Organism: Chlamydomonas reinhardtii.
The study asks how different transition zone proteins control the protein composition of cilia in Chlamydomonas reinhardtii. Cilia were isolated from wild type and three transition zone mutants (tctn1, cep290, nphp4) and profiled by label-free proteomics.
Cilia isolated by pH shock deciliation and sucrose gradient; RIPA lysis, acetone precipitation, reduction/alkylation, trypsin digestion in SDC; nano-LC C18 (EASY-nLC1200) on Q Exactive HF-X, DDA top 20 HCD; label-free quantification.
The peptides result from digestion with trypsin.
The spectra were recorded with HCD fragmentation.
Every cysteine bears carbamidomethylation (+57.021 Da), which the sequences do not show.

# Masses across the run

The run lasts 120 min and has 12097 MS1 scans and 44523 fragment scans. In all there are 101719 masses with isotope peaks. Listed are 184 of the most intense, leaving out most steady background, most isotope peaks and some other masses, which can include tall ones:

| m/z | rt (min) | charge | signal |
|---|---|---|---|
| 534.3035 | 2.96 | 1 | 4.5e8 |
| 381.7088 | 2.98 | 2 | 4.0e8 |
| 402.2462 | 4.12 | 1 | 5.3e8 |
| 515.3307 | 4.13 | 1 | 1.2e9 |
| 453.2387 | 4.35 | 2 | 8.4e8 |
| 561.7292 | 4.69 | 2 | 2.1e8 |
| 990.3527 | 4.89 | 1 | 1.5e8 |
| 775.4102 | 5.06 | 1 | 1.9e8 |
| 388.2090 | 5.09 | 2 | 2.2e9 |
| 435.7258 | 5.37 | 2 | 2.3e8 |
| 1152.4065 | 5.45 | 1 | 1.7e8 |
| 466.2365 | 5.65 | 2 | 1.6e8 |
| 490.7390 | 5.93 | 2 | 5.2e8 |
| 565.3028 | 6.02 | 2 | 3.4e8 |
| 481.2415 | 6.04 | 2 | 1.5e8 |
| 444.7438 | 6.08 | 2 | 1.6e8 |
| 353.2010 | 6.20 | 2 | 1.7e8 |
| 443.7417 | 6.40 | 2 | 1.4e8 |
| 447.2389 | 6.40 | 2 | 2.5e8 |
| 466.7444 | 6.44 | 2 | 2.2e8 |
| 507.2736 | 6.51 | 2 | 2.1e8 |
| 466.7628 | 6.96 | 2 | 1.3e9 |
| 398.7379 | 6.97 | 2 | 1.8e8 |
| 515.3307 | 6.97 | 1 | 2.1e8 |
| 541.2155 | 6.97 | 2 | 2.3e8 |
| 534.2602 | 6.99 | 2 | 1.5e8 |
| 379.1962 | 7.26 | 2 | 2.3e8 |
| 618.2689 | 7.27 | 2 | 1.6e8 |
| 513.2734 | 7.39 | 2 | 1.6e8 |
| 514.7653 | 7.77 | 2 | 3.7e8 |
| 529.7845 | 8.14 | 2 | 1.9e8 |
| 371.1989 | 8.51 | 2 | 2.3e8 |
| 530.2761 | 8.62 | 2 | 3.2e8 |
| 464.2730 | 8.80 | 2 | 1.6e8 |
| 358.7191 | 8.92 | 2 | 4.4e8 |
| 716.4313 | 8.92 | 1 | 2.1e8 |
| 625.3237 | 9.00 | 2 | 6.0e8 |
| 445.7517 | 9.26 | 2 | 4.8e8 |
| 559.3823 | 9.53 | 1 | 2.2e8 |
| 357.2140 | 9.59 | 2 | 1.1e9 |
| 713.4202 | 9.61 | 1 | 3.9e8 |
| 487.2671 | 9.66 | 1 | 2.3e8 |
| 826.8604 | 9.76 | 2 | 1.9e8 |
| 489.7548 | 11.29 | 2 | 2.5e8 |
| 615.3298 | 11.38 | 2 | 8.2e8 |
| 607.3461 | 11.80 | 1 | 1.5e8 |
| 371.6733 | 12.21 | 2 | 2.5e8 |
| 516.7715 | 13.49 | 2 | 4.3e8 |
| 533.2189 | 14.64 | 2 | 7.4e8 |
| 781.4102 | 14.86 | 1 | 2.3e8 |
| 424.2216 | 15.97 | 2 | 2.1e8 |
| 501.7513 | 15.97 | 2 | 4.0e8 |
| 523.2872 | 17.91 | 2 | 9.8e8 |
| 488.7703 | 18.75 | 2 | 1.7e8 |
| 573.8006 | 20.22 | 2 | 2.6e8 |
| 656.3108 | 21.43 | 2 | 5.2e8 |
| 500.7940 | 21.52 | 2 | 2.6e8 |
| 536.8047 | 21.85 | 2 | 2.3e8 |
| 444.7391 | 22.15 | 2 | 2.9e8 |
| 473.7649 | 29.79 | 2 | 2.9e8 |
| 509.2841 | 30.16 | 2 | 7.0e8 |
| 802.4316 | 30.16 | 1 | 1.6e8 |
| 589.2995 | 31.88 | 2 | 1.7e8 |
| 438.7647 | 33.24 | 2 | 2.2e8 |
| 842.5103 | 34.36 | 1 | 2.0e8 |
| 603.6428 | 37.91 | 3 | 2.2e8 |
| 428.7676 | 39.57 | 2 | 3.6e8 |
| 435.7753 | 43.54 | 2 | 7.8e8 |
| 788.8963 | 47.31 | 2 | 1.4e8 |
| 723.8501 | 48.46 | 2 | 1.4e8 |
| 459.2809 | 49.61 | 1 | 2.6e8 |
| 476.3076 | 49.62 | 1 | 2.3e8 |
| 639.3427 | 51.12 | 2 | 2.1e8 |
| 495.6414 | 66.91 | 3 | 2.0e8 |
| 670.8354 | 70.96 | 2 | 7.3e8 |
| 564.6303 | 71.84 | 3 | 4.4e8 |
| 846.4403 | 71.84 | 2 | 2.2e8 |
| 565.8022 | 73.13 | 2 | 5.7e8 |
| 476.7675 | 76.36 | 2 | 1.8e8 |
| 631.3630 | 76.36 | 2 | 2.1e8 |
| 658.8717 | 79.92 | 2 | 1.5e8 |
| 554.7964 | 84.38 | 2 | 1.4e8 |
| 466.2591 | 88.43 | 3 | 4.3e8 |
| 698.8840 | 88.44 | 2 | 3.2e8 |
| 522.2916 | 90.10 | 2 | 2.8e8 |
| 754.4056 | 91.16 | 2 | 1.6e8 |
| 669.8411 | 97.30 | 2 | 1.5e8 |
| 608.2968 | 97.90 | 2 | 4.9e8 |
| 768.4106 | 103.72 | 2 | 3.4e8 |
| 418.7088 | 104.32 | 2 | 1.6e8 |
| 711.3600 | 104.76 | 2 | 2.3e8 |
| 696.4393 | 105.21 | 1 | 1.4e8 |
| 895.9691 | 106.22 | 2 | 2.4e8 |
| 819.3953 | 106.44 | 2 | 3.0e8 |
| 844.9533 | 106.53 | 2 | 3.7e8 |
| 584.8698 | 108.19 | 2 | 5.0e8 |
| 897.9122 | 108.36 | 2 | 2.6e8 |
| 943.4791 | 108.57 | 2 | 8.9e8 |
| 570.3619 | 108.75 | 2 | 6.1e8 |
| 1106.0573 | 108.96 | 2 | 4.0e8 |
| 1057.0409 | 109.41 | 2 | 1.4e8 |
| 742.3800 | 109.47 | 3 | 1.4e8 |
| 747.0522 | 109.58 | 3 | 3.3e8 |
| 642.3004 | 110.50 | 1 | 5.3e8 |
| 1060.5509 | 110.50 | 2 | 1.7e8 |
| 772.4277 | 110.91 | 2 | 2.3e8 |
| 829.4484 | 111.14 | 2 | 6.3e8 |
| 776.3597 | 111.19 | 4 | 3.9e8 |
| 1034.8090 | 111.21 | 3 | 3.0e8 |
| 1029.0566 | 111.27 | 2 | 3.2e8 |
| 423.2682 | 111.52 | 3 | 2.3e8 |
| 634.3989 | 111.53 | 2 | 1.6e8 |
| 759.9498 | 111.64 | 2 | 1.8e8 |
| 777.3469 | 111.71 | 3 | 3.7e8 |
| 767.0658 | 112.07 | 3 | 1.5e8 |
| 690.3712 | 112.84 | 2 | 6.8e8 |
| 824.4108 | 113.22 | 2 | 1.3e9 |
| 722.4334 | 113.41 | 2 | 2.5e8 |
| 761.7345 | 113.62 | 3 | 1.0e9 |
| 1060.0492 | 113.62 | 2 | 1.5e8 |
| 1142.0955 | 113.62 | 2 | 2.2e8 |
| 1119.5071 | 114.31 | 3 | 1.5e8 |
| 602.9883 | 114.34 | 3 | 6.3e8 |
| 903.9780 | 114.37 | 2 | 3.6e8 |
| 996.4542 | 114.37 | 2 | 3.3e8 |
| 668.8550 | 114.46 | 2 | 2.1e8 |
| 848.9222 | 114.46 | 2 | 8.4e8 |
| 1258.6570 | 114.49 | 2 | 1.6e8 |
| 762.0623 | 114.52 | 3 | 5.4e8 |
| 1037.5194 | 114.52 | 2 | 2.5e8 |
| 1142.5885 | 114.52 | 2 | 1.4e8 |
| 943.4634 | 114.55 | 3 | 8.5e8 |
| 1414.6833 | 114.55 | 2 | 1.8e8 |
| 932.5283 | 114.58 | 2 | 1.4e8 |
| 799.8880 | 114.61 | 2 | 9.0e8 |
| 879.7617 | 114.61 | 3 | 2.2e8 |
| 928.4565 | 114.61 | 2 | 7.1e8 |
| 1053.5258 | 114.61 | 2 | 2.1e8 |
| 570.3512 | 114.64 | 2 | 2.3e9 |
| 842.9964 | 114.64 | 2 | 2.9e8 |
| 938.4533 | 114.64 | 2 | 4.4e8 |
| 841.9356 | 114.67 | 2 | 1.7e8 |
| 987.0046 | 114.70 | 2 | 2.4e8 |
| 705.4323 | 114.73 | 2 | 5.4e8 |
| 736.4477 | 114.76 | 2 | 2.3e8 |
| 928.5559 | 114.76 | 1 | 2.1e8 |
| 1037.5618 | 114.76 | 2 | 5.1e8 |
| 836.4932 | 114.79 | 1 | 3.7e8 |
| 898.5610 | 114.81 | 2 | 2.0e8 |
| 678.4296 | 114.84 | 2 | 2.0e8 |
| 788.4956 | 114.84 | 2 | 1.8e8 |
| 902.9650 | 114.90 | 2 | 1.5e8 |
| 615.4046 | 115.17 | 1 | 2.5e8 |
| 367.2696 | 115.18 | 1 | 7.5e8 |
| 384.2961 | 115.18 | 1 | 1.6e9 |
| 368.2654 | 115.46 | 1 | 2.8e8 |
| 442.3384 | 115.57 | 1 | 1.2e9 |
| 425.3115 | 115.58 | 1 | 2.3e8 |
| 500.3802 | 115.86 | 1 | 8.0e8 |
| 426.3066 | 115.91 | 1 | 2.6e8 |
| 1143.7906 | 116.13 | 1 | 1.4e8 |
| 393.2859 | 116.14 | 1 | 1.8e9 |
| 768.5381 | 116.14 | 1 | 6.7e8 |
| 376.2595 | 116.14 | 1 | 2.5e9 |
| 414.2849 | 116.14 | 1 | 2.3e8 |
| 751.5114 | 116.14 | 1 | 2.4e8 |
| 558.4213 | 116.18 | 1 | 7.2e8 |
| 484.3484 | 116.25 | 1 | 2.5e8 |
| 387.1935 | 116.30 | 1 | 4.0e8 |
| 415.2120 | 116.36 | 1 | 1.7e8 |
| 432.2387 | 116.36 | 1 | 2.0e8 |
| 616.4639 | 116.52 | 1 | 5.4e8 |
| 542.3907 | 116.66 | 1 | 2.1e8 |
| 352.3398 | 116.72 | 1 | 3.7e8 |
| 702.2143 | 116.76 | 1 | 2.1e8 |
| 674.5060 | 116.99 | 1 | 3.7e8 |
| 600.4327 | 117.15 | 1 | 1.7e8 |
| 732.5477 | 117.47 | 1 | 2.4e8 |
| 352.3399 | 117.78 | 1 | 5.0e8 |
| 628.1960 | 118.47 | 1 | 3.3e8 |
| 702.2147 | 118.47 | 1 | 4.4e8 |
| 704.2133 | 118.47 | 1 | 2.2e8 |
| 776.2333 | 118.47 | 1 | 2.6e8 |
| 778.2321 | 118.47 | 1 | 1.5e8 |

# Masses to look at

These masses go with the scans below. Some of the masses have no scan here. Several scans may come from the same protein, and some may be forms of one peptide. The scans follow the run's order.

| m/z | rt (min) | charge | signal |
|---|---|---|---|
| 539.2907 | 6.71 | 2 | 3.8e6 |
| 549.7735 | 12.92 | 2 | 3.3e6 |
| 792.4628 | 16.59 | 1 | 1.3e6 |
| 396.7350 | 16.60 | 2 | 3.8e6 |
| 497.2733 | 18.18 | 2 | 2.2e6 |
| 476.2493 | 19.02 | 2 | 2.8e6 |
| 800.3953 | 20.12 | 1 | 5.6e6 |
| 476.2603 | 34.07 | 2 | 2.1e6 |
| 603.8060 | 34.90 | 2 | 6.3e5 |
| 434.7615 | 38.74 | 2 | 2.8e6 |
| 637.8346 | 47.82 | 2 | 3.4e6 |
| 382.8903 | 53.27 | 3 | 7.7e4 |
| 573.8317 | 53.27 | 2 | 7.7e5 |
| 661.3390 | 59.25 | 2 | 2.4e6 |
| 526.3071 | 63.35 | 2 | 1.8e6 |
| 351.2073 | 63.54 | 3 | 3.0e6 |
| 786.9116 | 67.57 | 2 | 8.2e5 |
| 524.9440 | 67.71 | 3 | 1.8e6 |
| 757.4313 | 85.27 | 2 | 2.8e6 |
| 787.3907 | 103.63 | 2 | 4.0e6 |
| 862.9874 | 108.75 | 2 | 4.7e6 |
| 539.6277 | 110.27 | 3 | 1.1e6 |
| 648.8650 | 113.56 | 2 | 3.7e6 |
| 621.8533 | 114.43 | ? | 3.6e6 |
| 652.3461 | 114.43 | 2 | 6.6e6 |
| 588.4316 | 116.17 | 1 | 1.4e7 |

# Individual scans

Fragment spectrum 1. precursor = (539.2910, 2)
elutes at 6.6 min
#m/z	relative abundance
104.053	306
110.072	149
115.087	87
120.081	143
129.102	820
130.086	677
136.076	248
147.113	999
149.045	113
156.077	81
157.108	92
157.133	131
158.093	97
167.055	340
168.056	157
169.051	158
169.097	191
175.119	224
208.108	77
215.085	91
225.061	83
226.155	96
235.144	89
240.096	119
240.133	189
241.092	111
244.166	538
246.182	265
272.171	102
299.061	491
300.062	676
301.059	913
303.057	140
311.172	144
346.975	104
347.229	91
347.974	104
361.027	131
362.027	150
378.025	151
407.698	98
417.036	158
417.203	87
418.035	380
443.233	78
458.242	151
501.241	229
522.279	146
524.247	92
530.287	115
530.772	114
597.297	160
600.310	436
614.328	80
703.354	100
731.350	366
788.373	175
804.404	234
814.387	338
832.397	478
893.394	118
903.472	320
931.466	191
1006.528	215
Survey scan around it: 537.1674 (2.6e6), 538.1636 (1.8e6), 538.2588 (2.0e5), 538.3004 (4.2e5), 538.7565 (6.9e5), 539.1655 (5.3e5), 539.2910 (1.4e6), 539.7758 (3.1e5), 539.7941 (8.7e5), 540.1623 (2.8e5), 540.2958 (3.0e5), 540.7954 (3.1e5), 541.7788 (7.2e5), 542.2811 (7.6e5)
Proposed peptide: RQSEVMTVK [0.99]
Marked peaks:
ion	m/z
y1	147.113
y1-H2O	129.102
y1-NH3	130.086
b7	832.397
b5	600.310
b6	731.350
b7-H2O	814.387
a8	903.472
immonium M	104.053
y2	246.182
a7	804.404
b4	501.241
b8	931.466
prec-H2O++	530.287
prec-NH3++	530.772
a6	703.354
b7-H2O++	407.698
y3	347.229

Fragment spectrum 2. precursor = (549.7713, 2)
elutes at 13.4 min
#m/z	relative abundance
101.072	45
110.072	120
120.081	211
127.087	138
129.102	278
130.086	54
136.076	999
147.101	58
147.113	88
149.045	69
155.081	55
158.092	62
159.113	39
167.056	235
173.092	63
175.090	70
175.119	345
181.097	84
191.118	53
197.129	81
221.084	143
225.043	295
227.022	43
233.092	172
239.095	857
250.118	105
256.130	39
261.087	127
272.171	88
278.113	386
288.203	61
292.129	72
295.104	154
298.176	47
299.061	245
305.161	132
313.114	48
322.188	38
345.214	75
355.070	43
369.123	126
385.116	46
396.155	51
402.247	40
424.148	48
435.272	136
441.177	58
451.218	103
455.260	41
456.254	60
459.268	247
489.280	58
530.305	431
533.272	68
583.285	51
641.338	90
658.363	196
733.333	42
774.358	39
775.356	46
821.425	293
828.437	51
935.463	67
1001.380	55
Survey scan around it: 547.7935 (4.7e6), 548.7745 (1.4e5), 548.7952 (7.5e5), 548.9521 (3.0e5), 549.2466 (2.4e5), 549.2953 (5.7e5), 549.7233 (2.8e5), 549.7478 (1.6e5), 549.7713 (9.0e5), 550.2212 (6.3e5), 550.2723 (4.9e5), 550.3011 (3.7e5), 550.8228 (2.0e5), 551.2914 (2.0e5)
Proposed peptide: YNYQAGGVAR [0.99]
Marked peaks:
ion	m/z
immonium Y	136.076
y6	530.305
b2	278.113
y1	175.119
y8	821.425
y5	459.268
y7	658.363
b2-NH3	261.087
a2	250.118
y7-NH3	641.338
y9	935.463
y1-NH3	158.092
b3	441.177
b3-NH3	424.148
immonium Q	101.072
y4	402.247

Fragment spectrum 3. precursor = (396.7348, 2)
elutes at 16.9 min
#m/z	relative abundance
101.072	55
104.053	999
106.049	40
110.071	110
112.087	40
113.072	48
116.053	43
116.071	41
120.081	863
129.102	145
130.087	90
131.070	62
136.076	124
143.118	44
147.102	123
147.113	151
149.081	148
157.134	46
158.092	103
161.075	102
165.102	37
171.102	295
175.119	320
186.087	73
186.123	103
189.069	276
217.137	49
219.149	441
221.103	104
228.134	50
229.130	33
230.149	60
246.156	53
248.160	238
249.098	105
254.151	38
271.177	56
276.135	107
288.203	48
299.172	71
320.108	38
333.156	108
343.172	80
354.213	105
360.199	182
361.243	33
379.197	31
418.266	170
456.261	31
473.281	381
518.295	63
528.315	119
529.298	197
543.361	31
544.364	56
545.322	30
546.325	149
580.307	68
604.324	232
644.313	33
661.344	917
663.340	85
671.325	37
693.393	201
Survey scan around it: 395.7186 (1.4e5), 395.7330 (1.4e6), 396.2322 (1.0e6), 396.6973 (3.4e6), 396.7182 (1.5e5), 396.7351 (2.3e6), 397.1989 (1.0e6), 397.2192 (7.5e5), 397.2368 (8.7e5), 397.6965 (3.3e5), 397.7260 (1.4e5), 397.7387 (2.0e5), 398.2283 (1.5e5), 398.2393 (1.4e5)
Proposed peptide: VFQGITK [0.99]
Marked peaks:
ion	m/z
immonium F	120.081
a2	219.149
y2	248.160
y6	693.393
y5-NH3	529.298
y4	418.266
y1	147.113
y5	546.325
y1-H2O	129.102
y5-H2O	528.315
int FQG	333.156
y1-NH3	130.087
int QGI	299.172
y2-H2O	230.149
immonium Q	101.072
y3	361.243
Likely interfering peptide: MGMLNAR/2 at m/z 396.70, with y1 175.119, b2 189.069, y2 246.156, b3 320.108, y3 360.199, y4 473.281, y5 604.324, y6 661.344

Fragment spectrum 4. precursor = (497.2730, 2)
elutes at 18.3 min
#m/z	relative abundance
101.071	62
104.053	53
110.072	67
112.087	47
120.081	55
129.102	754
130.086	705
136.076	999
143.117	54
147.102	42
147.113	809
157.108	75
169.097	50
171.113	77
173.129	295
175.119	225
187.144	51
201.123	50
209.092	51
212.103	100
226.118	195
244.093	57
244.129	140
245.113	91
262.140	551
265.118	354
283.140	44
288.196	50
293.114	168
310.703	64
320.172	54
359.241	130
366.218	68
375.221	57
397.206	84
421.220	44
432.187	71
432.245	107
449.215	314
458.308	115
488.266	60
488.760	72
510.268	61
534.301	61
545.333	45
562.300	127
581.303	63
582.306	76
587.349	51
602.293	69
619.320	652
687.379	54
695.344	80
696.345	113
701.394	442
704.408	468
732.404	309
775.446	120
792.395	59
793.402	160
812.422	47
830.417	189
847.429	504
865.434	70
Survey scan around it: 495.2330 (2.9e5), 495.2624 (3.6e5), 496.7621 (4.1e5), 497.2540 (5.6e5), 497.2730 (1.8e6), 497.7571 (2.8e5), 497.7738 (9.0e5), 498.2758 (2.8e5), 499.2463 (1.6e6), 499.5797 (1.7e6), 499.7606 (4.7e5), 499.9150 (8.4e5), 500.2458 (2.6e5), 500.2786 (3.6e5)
Proposed peptide: RYEIGLDK [0.99]
Marked peaks:
ion	m/z
immonium Y	136.076
y1	147.113
y1-H2O	129.102
y1-NH3	130.086
b5	619.320
y2	262.140
b7	847.429
a6	704.408
int YE-CO	265.118
b3	449.215
b6	732.404
int YE	293.114
y2-H2O	244.129
b4	562.300
y4	432.245
y2-NH3	245.113
int IG	171.113
prec-NH3++	488.760
b3-NH3	432.187
b5-NH3	602.293
a4	534.301
prec-H2O++	488.266
y3	375.221
int IG-CO	143.117
b2	320.172
immonium R-NH3	112.087
y5	545.333
a3	421.220

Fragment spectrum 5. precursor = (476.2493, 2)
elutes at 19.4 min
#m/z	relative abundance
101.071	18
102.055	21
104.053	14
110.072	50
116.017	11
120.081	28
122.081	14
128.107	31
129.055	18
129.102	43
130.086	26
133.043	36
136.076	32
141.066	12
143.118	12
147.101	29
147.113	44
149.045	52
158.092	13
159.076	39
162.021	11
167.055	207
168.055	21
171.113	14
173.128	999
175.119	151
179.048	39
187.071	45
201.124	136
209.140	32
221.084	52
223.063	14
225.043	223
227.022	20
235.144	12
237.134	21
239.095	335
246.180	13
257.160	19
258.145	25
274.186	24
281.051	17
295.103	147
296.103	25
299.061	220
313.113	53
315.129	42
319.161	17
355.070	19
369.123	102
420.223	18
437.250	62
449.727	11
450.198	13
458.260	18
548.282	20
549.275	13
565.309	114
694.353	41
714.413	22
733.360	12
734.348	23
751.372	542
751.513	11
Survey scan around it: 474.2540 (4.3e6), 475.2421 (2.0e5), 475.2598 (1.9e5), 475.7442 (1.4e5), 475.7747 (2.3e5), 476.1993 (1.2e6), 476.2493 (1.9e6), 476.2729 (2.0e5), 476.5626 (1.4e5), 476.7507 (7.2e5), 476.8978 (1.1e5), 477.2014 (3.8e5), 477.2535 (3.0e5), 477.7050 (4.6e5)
Proposed peptide: SLGEQYVR [0.99]
Marked peaks:
ion	m/z
a2	173.128
y6	751.372
y1	175.119
b2	201.124
y4	565.309
y3	437.250
int GE	187.071
int GEQ	315.129
y5	694.353
int GE-CO	159.076
immonium Y	136.076
b3	258.145
y2	274.186
y6-NH3	734.348
immonium E	102.055
y4-NH3	548.282
y2-NH3	257.160
immonium Q	101.071
y3-NH3	420.223
int LG	171.113
y1-NH3	158.092
y6-H2O	733.360
int LG-CO	143.118

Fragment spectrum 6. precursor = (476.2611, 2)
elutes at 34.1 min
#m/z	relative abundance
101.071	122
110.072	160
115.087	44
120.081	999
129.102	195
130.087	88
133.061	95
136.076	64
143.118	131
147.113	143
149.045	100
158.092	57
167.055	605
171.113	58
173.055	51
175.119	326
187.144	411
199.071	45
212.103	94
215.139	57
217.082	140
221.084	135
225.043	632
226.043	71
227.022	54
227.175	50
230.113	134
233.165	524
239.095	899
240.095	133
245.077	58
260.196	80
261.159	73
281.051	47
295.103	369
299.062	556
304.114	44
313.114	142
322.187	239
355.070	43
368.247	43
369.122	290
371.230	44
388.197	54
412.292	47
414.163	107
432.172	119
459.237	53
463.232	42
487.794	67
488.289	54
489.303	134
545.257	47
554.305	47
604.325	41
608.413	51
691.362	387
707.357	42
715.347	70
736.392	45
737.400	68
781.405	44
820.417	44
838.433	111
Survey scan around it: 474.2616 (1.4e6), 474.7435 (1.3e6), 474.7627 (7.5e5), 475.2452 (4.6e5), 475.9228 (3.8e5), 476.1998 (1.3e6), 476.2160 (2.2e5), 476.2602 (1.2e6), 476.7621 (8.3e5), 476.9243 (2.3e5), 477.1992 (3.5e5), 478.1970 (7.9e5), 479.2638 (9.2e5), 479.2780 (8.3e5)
Proposed peptide: LFSDTQIK [0.95]
Marked peaks:
ion	m/z
immonium F	120.081
a2	233.165
y6	691.362
y1-H2O	129.102
y1	147.113
y4	489.303
immonium Q	101.071
int SDTQ	432.172
y7	838.433
y1-NH3	130.087
y2	260.196
b2	261.159
y3-NH3	371.230
y7-H2O	820.417
int SDT	304.114
y5	604.325

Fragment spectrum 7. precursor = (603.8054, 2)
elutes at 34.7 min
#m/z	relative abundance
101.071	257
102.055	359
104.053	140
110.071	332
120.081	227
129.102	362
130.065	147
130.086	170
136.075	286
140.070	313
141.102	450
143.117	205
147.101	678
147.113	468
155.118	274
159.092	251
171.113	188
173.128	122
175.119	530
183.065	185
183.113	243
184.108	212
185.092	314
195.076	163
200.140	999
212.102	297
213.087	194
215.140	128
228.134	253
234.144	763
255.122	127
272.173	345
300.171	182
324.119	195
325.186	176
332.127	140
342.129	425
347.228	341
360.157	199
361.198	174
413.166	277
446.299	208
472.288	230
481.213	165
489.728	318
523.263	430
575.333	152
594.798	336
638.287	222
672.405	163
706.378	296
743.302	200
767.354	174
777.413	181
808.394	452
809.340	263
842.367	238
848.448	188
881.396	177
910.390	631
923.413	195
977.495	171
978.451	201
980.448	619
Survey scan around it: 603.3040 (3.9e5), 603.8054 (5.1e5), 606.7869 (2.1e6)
Proposed peptide: QTEAAMEVISK [0.99]
Marked peaks:
ion	m/z
y2	234.144
y1	147.113
b3-NH3	342.129
y1-H2O	129.102
immonium E	102.055
y3	347.228
prec-H2O++	594.798
b2-H2O	212.102
y6	706.378
b4-NH3	413.166
a1	101.071
b8-H2O	842.367
y4	446.299
b7-H2O	743.302
int MEV	360.157
b2-NH3	213.087
y8	848.448
y7	777.413
y9	977.495
y1-NH3	130.086
y5	575.333
int AME	332.127
immonium M	104.053
Likely interfering peptide: NLGDGIDYGQR/2 at m/z 604.29, with y1 175.119, b2 228.134, y4 523.263, y5 638.287, y7 808.394, y8 923.413

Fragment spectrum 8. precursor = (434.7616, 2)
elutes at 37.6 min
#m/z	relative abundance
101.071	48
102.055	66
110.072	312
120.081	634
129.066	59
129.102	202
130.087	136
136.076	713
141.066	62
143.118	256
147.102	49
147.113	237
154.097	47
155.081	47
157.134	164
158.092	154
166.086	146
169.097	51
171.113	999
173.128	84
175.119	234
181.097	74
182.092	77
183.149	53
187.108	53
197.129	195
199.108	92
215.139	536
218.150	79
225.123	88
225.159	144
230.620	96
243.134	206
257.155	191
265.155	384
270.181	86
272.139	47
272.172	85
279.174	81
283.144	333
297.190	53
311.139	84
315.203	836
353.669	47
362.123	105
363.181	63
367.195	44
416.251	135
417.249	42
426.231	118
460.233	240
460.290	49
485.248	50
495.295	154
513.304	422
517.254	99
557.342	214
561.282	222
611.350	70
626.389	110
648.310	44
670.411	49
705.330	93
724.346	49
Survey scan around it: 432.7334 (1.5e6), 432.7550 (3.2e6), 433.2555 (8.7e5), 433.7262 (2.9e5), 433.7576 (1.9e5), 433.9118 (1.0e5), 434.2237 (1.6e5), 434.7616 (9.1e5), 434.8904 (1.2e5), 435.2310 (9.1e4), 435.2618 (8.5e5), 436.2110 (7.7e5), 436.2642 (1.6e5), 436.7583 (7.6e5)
Proposed peptide: ELLPTPAK [0.99]
Marked peaks:
ion	m/z
y3	315.203
a2	215.139
y5	513.304
y1	147.113
b2	243.134
y1-H2O	129.102
y5++	257.155
y5-H2O	495.295
y1-NH3	130.087
y4	416.251
y6	626.389
b2-H2O	225.123
y2	218.150
a1	102.055
y3-H2O	297.190
int PTPA	367.195

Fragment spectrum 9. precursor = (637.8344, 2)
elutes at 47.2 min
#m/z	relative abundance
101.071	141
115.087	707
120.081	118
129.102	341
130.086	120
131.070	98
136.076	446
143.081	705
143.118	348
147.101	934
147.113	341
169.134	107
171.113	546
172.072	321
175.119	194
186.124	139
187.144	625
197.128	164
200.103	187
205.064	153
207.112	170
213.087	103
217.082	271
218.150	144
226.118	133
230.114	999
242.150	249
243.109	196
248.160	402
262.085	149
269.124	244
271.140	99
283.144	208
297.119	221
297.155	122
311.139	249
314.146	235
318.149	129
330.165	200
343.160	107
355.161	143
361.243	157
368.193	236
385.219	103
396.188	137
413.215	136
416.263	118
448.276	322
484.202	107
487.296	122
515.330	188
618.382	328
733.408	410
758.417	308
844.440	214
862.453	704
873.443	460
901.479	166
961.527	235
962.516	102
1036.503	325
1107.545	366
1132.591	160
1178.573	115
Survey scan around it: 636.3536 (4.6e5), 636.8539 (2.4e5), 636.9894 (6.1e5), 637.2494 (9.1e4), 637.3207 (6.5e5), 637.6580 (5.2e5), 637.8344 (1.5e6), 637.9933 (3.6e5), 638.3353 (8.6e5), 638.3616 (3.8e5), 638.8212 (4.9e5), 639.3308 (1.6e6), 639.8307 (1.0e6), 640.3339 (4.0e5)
Proposed peptide: AAGNVEDGLSITK [0.99]
Marked peaks:
ion	m/z
a2	115.087
b2	143.081
y8	862.453
y7	733.408
y2	248.160
y1	147.113
y1-H2O	129.102
y6	618.382
y4	448.276
y9	961.527
b4	314.146
b4-NH3	297.119
y8-H2O	844.440
int AGN	243.109
b3	200.103
y11	1132.591
y3	361.243
b5-NH3	396.188
b5	413.215
y1-NH3	130.086
int NVE	343.160
a5	385.219
int GNV	271.140

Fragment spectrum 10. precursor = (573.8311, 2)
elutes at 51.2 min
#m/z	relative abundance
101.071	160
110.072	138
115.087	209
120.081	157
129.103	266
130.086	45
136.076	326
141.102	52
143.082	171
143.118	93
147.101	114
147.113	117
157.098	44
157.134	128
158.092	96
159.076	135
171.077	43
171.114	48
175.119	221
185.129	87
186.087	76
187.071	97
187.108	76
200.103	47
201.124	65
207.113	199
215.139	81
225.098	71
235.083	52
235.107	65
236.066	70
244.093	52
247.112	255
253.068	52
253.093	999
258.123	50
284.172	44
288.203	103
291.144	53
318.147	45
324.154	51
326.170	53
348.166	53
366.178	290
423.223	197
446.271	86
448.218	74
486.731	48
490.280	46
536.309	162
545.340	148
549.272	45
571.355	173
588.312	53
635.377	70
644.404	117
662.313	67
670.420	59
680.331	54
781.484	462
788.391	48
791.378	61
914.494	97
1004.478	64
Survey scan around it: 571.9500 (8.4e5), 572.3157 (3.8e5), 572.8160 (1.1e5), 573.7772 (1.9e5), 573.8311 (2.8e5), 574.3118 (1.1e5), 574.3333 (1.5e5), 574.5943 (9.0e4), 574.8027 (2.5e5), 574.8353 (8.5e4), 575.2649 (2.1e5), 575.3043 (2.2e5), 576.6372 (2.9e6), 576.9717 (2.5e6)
Proposed peptide: DHIPPEVIVK [0.90]
Marked peaks:
ion	m/z
b2	253.093
y7	781.484
b3	366.178
y1-H2O	129.103
int PPEV	423.223
int PPEVI	536.309
immonium H	110.072
y1	147.113
a2	225.098
int PPEVIV	635.377
b3-H2O	348.166
int PEV	326.170
b2-H2O	235.083
int PPE	324.154
b7	788.391
y1-NH3	130.086

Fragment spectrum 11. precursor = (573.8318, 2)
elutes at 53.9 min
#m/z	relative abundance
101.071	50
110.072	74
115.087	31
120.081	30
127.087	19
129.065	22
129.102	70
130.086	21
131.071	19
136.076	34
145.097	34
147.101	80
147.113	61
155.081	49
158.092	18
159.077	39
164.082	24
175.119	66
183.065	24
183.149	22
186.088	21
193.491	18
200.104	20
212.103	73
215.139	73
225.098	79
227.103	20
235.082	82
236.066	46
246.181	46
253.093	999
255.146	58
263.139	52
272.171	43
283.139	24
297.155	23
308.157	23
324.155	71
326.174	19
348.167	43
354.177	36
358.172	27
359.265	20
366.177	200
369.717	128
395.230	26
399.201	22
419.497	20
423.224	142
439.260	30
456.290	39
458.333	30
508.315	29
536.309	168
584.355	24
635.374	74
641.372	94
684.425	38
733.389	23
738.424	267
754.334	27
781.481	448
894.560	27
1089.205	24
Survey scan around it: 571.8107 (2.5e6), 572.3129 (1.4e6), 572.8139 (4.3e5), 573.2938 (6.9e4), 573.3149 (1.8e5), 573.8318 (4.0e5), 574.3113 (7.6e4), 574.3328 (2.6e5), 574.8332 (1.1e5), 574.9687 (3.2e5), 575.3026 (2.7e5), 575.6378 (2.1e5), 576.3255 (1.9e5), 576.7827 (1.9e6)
Same precursor as scan 10, but 3 min later. The peaks in common include that scan's b2, b3, y1 and y7.
Proposed peptide: DHIPPEVIVK [0.99]
Marked peaks:
ion	m/z
b2	253.093
y7	781.481
b3	366.177
int PPEVI	536.309
int PPEV	423.224
b2-H2O	235.082
a2	225.098
immonium H	110.072
int PPEVIV	635.374
int PPE	324.155
y1-H2O	129.102
y1	147.113
y2	246.181
b3-H2O	348.167
y6	684.425
y4	458.333
y8	894.560
y1-NH3	130.086
y3	359.265
int PE	227.103

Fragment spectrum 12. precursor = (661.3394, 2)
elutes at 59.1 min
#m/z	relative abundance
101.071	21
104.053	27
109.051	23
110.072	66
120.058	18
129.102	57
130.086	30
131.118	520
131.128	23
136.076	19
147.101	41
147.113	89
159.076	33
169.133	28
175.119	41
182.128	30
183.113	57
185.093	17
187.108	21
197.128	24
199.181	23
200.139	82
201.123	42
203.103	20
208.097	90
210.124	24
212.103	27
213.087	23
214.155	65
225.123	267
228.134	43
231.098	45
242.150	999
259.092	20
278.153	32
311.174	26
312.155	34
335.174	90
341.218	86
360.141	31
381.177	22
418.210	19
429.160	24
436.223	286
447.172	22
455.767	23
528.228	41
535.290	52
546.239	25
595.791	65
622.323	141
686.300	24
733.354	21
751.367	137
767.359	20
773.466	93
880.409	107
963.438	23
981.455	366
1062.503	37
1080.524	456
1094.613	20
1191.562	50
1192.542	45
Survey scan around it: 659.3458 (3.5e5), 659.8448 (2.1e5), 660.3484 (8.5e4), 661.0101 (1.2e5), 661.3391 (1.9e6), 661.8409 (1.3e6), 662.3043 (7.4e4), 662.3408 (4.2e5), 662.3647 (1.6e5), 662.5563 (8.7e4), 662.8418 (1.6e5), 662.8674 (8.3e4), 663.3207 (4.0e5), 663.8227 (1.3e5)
Proposed peptide: LQVTEESVTGMK [0.99]
Marked peaks:
ion	m/z
b2	242.150
y10	1080.524
y9	981.455
y4	436.223
b2-NH3	225.123
y6	622.323
y7	751.367
y8	880.409
y3	335.174
y1	147.113
b3	341.218
int QV-CO	200.139
a2	214.155
y11-H2O++	595.791
y1-H2O	129.102
int VT-H2O	183.113
y5	535.290
y11-NH3	1191.562
int TE	231.098
int QV	228.134
int VT	201.123
int TG	159.076
y2	278.153
int TEE	360.141
y1-NH3	130.086
immonium M	104.053
int TE-H2O	213.087
y9-H2O	963.438
int TEES	447.172
int SV	187.108
immonium Q	101.071
y7-H2O	733.354
int EE	259.092
int TE-CO	203.103
y4-H2O	418.210

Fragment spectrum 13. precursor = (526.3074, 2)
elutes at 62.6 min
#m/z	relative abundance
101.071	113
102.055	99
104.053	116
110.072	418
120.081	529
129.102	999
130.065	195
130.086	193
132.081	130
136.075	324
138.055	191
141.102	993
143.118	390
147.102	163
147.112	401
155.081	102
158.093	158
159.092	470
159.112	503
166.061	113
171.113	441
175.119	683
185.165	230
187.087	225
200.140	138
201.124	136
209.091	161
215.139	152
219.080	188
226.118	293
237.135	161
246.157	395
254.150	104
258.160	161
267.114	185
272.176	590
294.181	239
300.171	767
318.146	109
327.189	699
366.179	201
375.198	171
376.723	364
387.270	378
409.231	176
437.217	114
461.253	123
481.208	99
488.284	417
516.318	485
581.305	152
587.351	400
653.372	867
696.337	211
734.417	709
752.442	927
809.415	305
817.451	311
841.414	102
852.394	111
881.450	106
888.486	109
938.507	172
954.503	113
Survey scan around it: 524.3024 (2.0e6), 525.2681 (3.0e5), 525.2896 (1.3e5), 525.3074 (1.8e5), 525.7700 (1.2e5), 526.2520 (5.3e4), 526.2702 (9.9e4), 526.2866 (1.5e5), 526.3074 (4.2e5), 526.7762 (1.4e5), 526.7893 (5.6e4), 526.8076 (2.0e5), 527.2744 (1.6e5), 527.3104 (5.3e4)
Proposed peptide: LWVHEVLR [0.99]
Marked peaks:
ion	m/z
y6	752.442
y5	653.372
b2	300.171
y5++	327.189
y1	175.119
a2	272.176
y4	516.318
immonium W	159.092
immonium H	110.072
y3	387.270
y6++	376.723
int VHE	366.179
y1-NH3	158.093
y7-NH3++	461.253
immonium E	102.055

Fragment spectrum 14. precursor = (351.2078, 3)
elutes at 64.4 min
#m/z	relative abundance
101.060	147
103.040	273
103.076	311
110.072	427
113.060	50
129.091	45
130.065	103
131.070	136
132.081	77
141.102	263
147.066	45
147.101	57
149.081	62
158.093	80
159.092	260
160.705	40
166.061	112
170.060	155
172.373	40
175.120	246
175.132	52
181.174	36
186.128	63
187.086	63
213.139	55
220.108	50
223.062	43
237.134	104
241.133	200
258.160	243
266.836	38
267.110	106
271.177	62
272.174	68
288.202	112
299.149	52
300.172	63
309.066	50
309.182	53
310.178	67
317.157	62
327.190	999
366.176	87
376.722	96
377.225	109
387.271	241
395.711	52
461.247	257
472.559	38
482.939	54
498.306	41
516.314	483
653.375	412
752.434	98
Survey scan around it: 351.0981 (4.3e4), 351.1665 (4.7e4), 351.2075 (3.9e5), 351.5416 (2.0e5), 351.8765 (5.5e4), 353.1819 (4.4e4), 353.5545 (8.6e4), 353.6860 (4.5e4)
Same neutral mass as scan 13, at another charge, but 2 min later. The peaks in common include scan 13's b2, y1, y3, y4, y5, y5++, y6 and y6++.
Proposed peptide: LWVHEVLR [0.99]
Marked peaks:
ion	m/z
y5++	327.190
y4	516.314
immonium H	110.072
y5	653.375
immonium W	159.092
y7-NH3++	461.247
y1	175.120
y3	387.271
y2	288.202
int HE	267.110
int VH	237.134
y6	752.434
y6++	376.722
int VHE	366.176
y1-NH3	158.093
a2	272.174
b2	300.172
y2-NH3	271.177
y4-H2O	498.306

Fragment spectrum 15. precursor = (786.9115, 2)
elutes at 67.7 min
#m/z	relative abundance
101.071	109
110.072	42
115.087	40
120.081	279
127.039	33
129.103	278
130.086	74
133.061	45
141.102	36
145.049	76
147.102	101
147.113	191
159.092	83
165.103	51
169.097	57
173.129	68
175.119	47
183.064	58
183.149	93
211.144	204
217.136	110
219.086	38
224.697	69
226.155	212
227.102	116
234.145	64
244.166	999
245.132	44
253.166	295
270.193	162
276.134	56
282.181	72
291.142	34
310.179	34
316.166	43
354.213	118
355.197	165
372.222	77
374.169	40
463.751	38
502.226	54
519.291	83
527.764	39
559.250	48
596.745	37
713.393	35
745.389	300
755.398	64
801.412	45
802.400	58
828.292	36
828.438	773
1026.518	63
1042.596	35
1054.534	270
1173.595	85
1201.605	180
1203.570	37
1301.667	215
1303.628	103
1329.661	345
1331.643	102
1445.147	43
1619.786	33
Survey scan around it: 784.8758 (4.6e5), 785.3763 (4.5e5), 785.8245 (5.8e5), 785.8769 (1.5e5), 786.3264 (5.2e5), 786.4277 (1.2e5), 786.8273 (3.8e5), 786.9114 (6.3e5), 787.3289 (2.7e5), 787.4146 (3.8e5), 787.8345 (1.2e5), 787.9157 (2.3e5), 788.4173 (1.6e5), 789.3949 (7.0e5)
Proposed peptide: IRPFAQDPEFQPK [0.99]
Marked peaks:
ion	m/z
y2	244.166
b7	828.438
b11	1329.661
y6	745.389
b2-NH3	253.166
immonium F	120.081
y1-H2O	129.103
b9	1054.534
a11	1301.667
y2-H2O	226.155
y1	147.113
b10	1201.605
y3-NH3	355.197
b2	270.193
y3-H2O	354.213
int PE	227.102
immonium Q	101.071
y11	1303.628
y4	519.291
y3	372.222
y1-NH3	130.086
int FQ	276.134
int PFAQD	559.250
int PFA	316.166
int PEF	374.169

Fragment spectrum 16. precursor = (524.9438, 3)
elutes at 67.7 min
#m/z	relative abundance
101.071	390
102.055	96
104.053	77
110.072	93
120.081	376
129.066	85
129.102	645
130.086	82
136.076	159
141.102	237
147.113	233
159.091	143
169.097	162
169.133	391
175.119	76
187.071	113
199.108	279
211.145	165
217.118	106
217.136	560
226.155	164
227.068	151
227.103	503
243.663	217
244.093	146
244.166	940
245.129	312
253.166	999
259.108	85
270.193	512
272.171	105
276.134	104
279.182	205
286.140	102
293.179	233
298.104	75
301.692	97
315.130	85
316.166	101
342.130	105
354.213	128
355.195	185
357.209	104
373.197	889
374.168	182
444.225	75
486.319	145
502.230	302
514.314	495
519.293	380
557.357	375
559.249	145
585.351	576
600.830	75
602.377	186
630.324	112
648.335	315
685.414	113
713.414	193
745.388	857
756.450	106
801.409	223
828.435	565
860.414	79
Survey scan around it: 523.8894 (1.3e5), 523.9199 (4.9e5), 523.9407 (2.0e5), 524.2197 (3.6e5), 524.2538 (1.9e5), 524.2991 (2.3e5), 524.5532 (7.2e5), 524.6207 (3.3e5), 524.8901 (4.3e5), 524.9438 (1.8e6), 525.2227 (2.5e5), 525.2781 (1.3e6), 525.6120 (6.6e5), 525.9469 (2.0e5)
The same neutral mass as scan 15, in a different charge state and at about the same time. Recurring here: scan 15's b2, b7, y1, y2, y4 and y6.
Proposed peptide: IRPFAQDPEFQPK [0.99]
Marked peaks:
ion	m/z
b2-NH3	253.166
y2	244.166
y6++	373.197
y6	745.388
y1-H2O	129.102
b5	585.351
b7	828.435
b2	270.193
int PE	227.103
b4	514.314
immonium Q	101.071
y4	519.293
immonium F	120.081
a5	557.357
y5	648.335
int PF	245.129
int PEFQ	502.230
int PE-CO	199.108
b5++	293.179
y1	147.113
b6	713.414
y3-NH3	355.195
int PEF	374.168
y2-H2O	226.155
int QD	244.093
a4	486.319
int PFAQD	559.249
y3-H2O	354.213
a6	685.414
y5-H2O	630.324
int DPE	342.130
int FQ	276.134
b6++	357.209
int PFA	316.166
immonium E	102.055
int AQD	315.130
y1-NH3	130.086
y7	860.414
b3-H2O++	175.119
int PFAQ	444.225

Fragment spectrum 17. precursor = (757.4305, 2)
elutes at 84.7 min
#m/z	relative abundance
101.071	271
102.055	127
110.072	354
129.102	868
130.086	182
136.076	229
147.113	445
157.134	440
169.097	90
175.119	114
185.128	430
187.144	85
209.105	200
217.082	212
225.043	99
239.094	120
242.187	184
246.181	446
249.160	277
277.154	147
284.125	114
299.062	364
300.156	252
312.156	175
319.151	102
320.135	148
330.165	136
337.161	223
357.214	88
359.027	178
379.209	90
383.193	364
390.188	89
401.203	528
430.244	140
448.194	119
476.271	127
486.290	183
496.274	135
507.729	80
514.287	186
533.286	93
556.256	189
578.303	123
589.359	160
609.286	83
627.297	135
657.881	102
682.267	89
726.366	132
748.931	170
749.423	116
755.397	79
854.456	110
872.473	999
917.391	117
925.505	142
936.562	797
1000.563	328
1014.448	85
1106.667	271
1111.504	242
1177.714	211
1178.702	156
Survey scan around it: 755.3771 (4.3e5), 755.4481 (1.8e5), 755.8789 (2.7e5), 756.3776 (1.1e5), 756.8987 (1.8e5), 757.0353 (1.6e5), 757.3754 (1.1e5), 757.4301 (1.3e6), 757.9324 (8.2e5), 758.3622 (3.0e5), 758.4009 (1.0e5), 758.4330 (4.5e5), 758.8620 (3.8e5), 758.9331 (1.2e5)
Proposed peptide: ALDTLKPADITEVK [0.99]
Marked peaks:
ion	m/z
y8	872.473
y1-H2O	129.102
b4	401.203
y2	246.181
y1	147.113
a2	157.134
b2	185.128
b4-H2O	383.193
y9	1000.563
b3	300.156
b5	514.287
a5	486.290
y1-NH3	130.086
int LDT-H2O	312.156
y5	589.359
b9	925.505
int LDT	330.165
b5-H2O	496.274
int PADITE	627.297
immonium E	102.055
y4	476.271
int PAD	284.125
y8-H2O	854.456
y7-H2O++	379.209
y3-H2O	357.214

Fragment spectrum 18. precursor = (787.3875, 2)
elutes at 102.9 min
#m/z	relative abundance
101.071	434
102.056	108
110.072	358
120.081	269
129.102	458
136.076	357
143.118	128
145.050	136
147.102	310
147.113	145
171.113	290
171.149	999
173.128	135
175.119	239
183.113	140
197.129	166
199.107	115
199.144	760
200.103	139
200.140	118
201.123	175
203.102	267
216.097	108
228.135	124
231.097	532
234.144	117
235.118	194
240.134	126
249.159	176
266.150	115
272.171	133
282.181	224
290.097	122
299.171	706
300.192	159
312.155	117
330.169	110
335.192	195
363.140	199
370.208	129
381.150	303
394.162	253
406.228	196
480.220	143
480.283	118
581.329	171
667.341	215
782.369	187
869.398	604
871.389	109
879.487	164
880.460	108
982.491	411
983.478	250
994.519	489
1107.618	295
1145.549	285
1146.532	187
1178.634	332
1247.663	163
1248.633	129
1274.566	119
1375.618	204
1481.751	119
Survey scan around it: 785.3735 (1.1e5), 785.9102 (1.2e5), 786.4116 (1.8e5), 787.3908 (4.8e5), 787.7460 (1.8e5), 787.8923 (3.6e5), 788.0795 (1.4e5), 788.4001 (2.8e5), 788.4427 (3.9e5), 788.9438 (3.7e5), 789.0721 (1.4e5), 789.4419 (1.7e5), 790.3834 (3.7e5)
Proposed peptide: VVTEYLSDFNATSK [0.90]
Marked peaks:
ion	m/z
a2	171.149
b2	199.144
y8	869.398
y1-H2O	129.102
y9	982.491
immonium Y	136.076
y10	1145.549
immonium F	120.081
int TEY	394.162
b3-H2O	282.181
y6	667.341
y4	406.228
y3	335.192
y7	782.369
b3	300.192
y1	147.113
y2	234.144
int VTE-H2O	312.155
int VTE	330.169
immonium E	102.056

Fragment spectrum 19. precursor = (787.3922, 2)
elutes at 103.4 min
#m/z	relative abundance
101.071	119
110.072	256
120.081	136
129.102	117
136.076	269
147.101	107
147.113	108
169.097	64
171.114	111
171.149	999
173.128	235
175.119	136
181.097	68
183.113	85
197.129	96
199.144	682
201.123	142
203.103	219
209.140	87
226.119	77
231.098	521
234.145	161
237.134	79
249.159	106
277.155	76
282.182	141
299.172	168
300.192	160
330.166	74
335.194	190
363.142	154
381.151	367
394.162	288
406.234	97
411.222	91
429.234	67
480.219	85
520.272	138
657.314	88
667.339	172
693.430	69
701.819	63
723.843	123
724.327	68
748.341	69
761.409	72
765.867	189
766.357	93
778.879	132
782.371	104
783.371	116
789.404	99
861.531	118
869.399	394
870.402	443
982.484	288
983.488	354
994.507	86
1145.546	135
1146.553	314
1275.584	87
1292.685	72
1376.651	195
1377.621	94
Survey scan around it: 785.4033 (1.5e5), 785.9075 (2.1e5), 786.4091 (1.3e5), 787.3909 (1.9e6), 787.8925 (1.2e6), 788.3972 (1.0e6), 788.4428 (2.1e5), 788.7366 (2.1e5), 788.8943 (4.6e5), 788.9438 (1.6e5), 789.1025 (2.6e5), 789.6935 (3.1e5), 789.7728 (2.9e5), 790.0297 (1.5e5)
The same precursor as scan 18. The peaks in common include scan 18's y2, y3, y4, y6, y7, y8, y9 and y10.
Proposed peptide: VVTEYLSDFNATSK [0.99]
Marked peaks:
ion	m/z
a2	171.149
b2	199.144
int TE	231.098
y8	869.399
y9 iso1	983.488
int TEY	394.162
y9	982.484
immonium Y	136.076
int VT-CO	173.128
int TE-CO	203.103
y3	335.194
y6	667.339
y2	234.145
b3	300.192
int VT	201.123
b3-H2O	282.182
y5	520.272
immonium F	120.081
y10	1145.546
prec-NH3++	778.879
y1-H2O	129.102
y1	147.113
int YL-CO	249.159
y7	782.371
y4	406.234
b4-H2O	411.222
int VT-H2O	183.113
int YL	277.155
int VTE	330.166
b4	429.234

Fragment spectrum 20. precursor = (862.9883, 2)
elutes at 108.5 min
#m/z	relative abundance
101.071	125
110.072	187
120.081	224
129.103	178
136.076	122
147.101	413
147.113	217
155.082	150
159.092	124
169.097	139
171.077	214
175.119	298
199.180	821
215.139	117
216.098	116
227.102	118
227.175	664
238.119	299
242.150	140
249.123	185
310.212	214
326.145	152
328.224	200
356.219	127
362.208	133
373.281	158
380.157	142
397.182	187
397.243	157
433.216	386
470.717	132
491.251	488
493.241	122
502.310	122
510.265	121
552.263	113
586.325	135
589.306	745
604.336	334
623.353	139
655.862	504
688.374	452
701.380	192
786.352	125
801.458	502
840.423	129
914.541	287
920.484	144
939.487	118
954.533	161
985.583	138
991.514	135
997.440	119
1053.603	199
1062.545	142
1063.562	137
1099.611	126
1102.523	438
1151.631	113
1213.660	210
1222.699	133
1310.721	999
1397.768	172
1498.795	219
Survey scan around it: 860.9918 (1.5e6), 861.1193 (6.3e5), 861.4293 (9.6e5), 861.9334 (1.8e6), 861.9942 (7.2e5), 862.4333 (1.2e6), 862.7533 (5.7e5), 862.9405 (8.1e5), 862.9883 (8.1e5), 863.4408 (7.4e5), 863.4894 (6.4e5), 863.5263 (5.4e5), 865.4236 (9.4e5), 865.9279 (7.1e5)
Proposed peptide: IITSPGGNALLVGVGGSGR [0.99]
Marked peaks:
ion	m/z
y15	1310.721
a2	199.180
y7	589.306
b2	227.175
y15++	655.862
y9	801.458
y8	688.374
y5	433.216
y1	175.119
y10	914.541
y17	1498.795
b3-H2O	310.212
y14	1213.660
b3	328.224
int PGGNA	397.182
b4-H2O	397.243
int PGGN	326.145
int PG	155.082
y11	985.583
int PGGNAL	510.265
int IT	215.139

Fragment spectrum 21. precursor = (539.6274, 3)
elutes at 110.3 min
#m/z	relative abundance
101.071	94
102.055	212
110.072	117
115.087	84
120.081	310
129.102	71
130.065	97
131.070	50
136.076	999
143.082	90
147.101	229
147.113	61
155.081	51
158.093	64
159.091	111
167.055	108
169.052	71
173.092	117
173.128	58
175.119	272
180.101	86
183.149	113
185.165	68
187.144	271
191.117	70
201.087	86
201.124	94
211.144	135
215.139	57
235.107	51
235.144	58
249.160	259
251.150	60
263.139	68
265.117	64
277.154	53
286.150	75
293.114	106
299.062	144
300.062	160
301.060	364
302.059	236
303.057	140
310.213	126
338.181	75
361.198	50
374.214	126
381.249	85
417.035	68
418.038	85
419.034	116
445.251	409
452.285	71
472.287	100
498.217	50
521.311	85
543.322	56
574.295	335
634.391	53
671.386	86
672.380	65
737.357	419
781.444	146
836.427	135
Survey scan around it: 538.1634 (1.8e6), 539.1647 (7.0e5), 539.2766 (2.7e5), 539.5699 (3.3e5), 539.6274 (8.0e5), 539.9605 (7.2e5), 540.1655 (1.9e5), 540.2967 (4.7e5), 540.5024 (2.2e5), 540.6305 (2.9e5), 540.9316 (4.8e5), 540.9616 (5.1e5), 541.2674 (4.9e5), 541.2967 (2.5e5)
Proposed peptide: PLVAASLEVYEAAQR [0.99]
Marked peaks:
ion	m/z
immonium Y	136.076
y6	737.357
y4	445.251
y5	574.295
y1	175.119
immonium E	102.055
b8	781.444
y7	836.427
b2	211.144
b3	310.213
y3	374.214
int EA-CO	173.092
a2	183.149
int YE	293.114
int SL	201.124
immonium Q	101.071
int AA	143.082
int EA	201.087
b6-H2O	521.311
b4	381.249
int AA-CO	115.087
y2-NH3	286.150
b5	452.285
int VY	263.139
int YE-CO	265.117
y1-NH3	158.093
int VY-CO	235.144
int SL-CO	173.128
b7-H2O	634.391

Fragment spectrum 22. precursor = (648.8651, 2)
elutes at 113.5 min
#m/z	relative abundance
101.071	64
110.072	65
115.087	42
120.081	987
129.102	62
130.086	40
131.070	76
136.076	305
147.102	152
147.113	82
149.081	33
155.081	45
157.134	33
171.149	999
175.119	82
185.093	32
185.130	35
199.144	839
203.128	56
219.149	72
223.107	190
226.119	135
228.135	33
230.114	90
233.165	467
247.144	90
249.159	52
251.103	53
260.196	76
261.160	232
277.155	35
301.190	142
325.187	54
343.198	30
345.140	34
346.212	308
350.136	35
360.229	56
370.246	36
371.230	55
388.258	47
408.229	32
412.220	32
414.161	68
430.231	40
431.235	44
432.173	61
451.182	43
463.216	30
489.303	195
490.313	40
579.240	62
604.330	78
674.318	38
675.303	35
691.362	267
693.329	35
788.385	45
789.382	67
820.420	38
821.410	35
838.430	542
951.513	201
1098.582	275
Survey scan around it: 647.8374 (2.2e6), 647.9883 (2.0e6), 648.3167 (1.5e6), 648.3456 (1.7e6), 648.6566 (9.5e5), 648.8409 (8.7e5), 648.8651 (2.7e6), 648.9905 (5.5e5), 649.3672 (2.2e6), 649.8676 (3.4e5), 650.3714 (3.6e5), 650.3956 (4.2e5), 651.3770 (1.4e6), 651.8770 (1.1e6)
Compared with scan 6, the neutral mass is about 345.21 Da heavier. The peaks in common include scan 6's y1, y2, y4, y5, y6 and y7.
Proposed peptide: VVFLFSDTQIK [0.99]
Marked peaks:
ion	m/z
a2	171.149
immonium F	120.081
b2	199.144
y7	838.430
int FL-CO	233.165
b3	346.212
y9	1098.582
y6	691.362
int FL	261.160
y8	951.513
y4	489.303
int VF	247.144
int TQ	230.114
y1	147.113
y5	604.330
y2	260.196
int VF-CO	219.149
immonium Q	101.071
y1-H2O	129.102
int SDTQ	432.173
int VFL	360.229
y3-NH3	371.230
int TQI-H2O	325.187
y3	388.258
int FSDT	451.182
y1-NH3	130.086
y7-H2O	820.420
y3-H2O	370.246
int FSD	350.136
y7-NH3	821.410
int DTQ	345.140
int FLF	408.229
int LFSD	463.216
int TQI	343.198

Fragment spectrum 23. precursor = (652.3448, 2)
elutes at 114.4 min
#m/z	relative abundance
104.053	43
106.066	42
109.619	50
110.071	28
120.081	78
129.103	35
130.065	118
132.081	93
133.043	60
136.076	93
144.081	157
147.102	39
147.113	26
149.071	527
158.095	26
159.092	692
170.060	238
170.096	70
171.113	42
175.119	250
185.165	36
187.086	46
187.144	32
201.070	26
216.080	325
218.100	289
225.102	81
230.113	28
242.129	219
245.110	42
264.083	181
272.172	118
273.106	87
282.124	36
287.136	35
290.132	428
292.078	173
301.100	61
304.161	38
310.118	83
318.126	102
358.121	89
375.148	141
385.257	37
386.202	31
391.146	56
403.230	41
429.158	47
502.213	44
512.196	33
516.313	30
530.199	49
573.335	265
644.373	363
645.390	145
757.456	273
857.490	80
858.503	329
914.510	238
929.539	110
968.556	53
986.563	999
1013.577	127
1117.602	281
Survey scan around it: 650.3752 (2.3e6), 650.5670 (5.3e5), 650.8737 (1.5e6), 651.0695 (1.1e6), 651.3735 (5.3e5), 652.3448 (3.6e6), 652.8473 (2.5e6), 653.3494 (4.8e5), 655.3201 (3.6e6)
Proposed peptide: WMGATLAGLVER [0.99]
Marked peaks:
ion	m/z
y10	986.563
immonium W	159.092
a2	290.132
y6	644.373
y8	858.503
y11	1117.602
y7	757.456
y5	573.335
y1	175.119
b3	375.148
y9	929.539
b2	318.126
y10-H2O	968.556
immonium M	104.053
int GL	171.113
y3	403.230
y2	304.161
y2-NH3	287.136
y3-NH3	386.202
y4	516.313
int GAT	230.113
y1-NH3	158.095

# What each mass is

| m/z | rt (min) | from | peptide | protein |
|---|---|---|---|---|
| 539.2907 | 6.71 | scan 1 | RQSEVMTVK | Dynein axonemal heavy chain 7 (A0A2K3E486) |
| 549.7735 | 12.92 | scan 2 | YNYQAGGVAR | Dynein axonemal heavy chain 7 (A0A2K3E486) |
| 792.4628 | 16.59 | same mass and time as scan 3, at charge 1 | VFQGITK | Dynein axonemal heavy chain 7 (A0A2K3E486) |
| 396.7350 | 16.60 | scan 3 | VFQGITK | Dynein axonemal heavy chain 7 (A0A2K3E486) |
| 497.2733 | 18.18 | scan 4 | RYEIGLDK | Dynein axonemal heavy chain 7 (A0A2K3E486) |
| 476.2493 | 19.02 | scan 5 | SLGEQYVR | Dynein axonemal heavy chain 7 (A0A2K3E486) |
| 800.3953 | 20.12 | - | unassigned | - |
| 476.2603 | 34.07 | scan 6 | LFSDTQIK | Dynein axonemal heavy chain 7 (A0A2K3E486) |
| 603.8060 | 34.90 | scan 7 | QTEAAMEVISK | Dynein axonemal heavy chain 7 (A0A2K3E486) |
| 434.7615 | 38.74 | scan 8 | ELLPTPAK | Dynein axonemal heavy chain 7 (A0A2K3E486) |
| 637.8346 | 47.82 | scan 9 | AAGNVEDGLSITK | Dynein axonemal heavy chain 7 (A0A2K3E486) |
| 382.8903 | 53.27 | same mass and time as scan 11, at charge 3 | DHIPPEVIVK | Dynein axonemal heavy chain 7 (A0A2K3E486) |
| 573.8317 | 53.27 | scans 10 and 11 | DHIPPEVIVK | Dynein axonemal heavy chain 7 (A0A2K3E486) |
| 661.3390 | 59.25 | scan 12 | LQVTEESVTGMK | Dynein axonemal heavy chain 7 (A0A2K3E486) |
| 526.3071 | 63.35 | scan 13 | LWVHEVLR | Dynein axonemal heavy chain 7 (A0A2K3E486) |
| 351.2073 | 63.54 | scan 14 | LWVHEVLR | Dynein axonemal heavy chain 7 (A0A2K3E486) |
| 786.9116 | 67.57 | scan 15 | IRPFAQDPEFQPK | Dynein axonemal heavy chain 7 (A0A2K3E486) |
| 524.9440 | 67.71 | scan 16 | IRPFAQDPEFQPK | Dynein axonemal heavy chain 7 (A0A2K3E486) |
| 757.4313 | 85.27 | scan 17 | ALDTLKPADITEVK | Dynein axonemal heavy chain 7 (A0A2K3E486) |
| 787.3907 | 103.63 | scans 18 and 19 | VVTEYLSDFNATSK | Dynein axonemal heavy chain 7 (A0A2K3E486) |
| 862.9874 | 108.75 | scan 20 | IITSPGGNALLVGVGGSGR | Dynein axonemal heavy chain 7 (A0A2K3E486) |
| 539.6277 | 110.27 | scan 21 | PLVAASLEVYEAAQR | Dynein axonemal heavy chain 7 (A0A2K3E486) |
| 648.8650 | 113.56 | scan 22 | VVFLFSDTQIK | Dynein axonemal heavy chain 7 (A0A2K3E486) |
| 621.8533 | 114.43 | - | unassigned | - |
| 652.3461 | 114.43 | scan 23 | WMGATLAGLVER | Dynein axonemal heavy chain 7 (A0A2K3E486) |
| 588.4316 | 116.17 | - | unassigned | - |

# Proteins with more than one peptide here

- Scans 1, 2, 3, 4, 5, 6, 7, 8, 9, 10, 11, 12, 13, 14, 15, 16, 17, 18, 19, 20, 21, 22 and 23: 19 peptides of Dynein axonemal heavy chain 7 (CHLRE_02g141606v5, A0A2K3E486). These scans cover residues 2268-2277, 2281-2303, 2316-2343, 2357-2368, 2425-2438, 2459-2477, 2524-2534, 2704-2712, 2714-2733, 2749-2759, 2809-2822, 2884-2906 and 3021-3028 of its 4152 residues.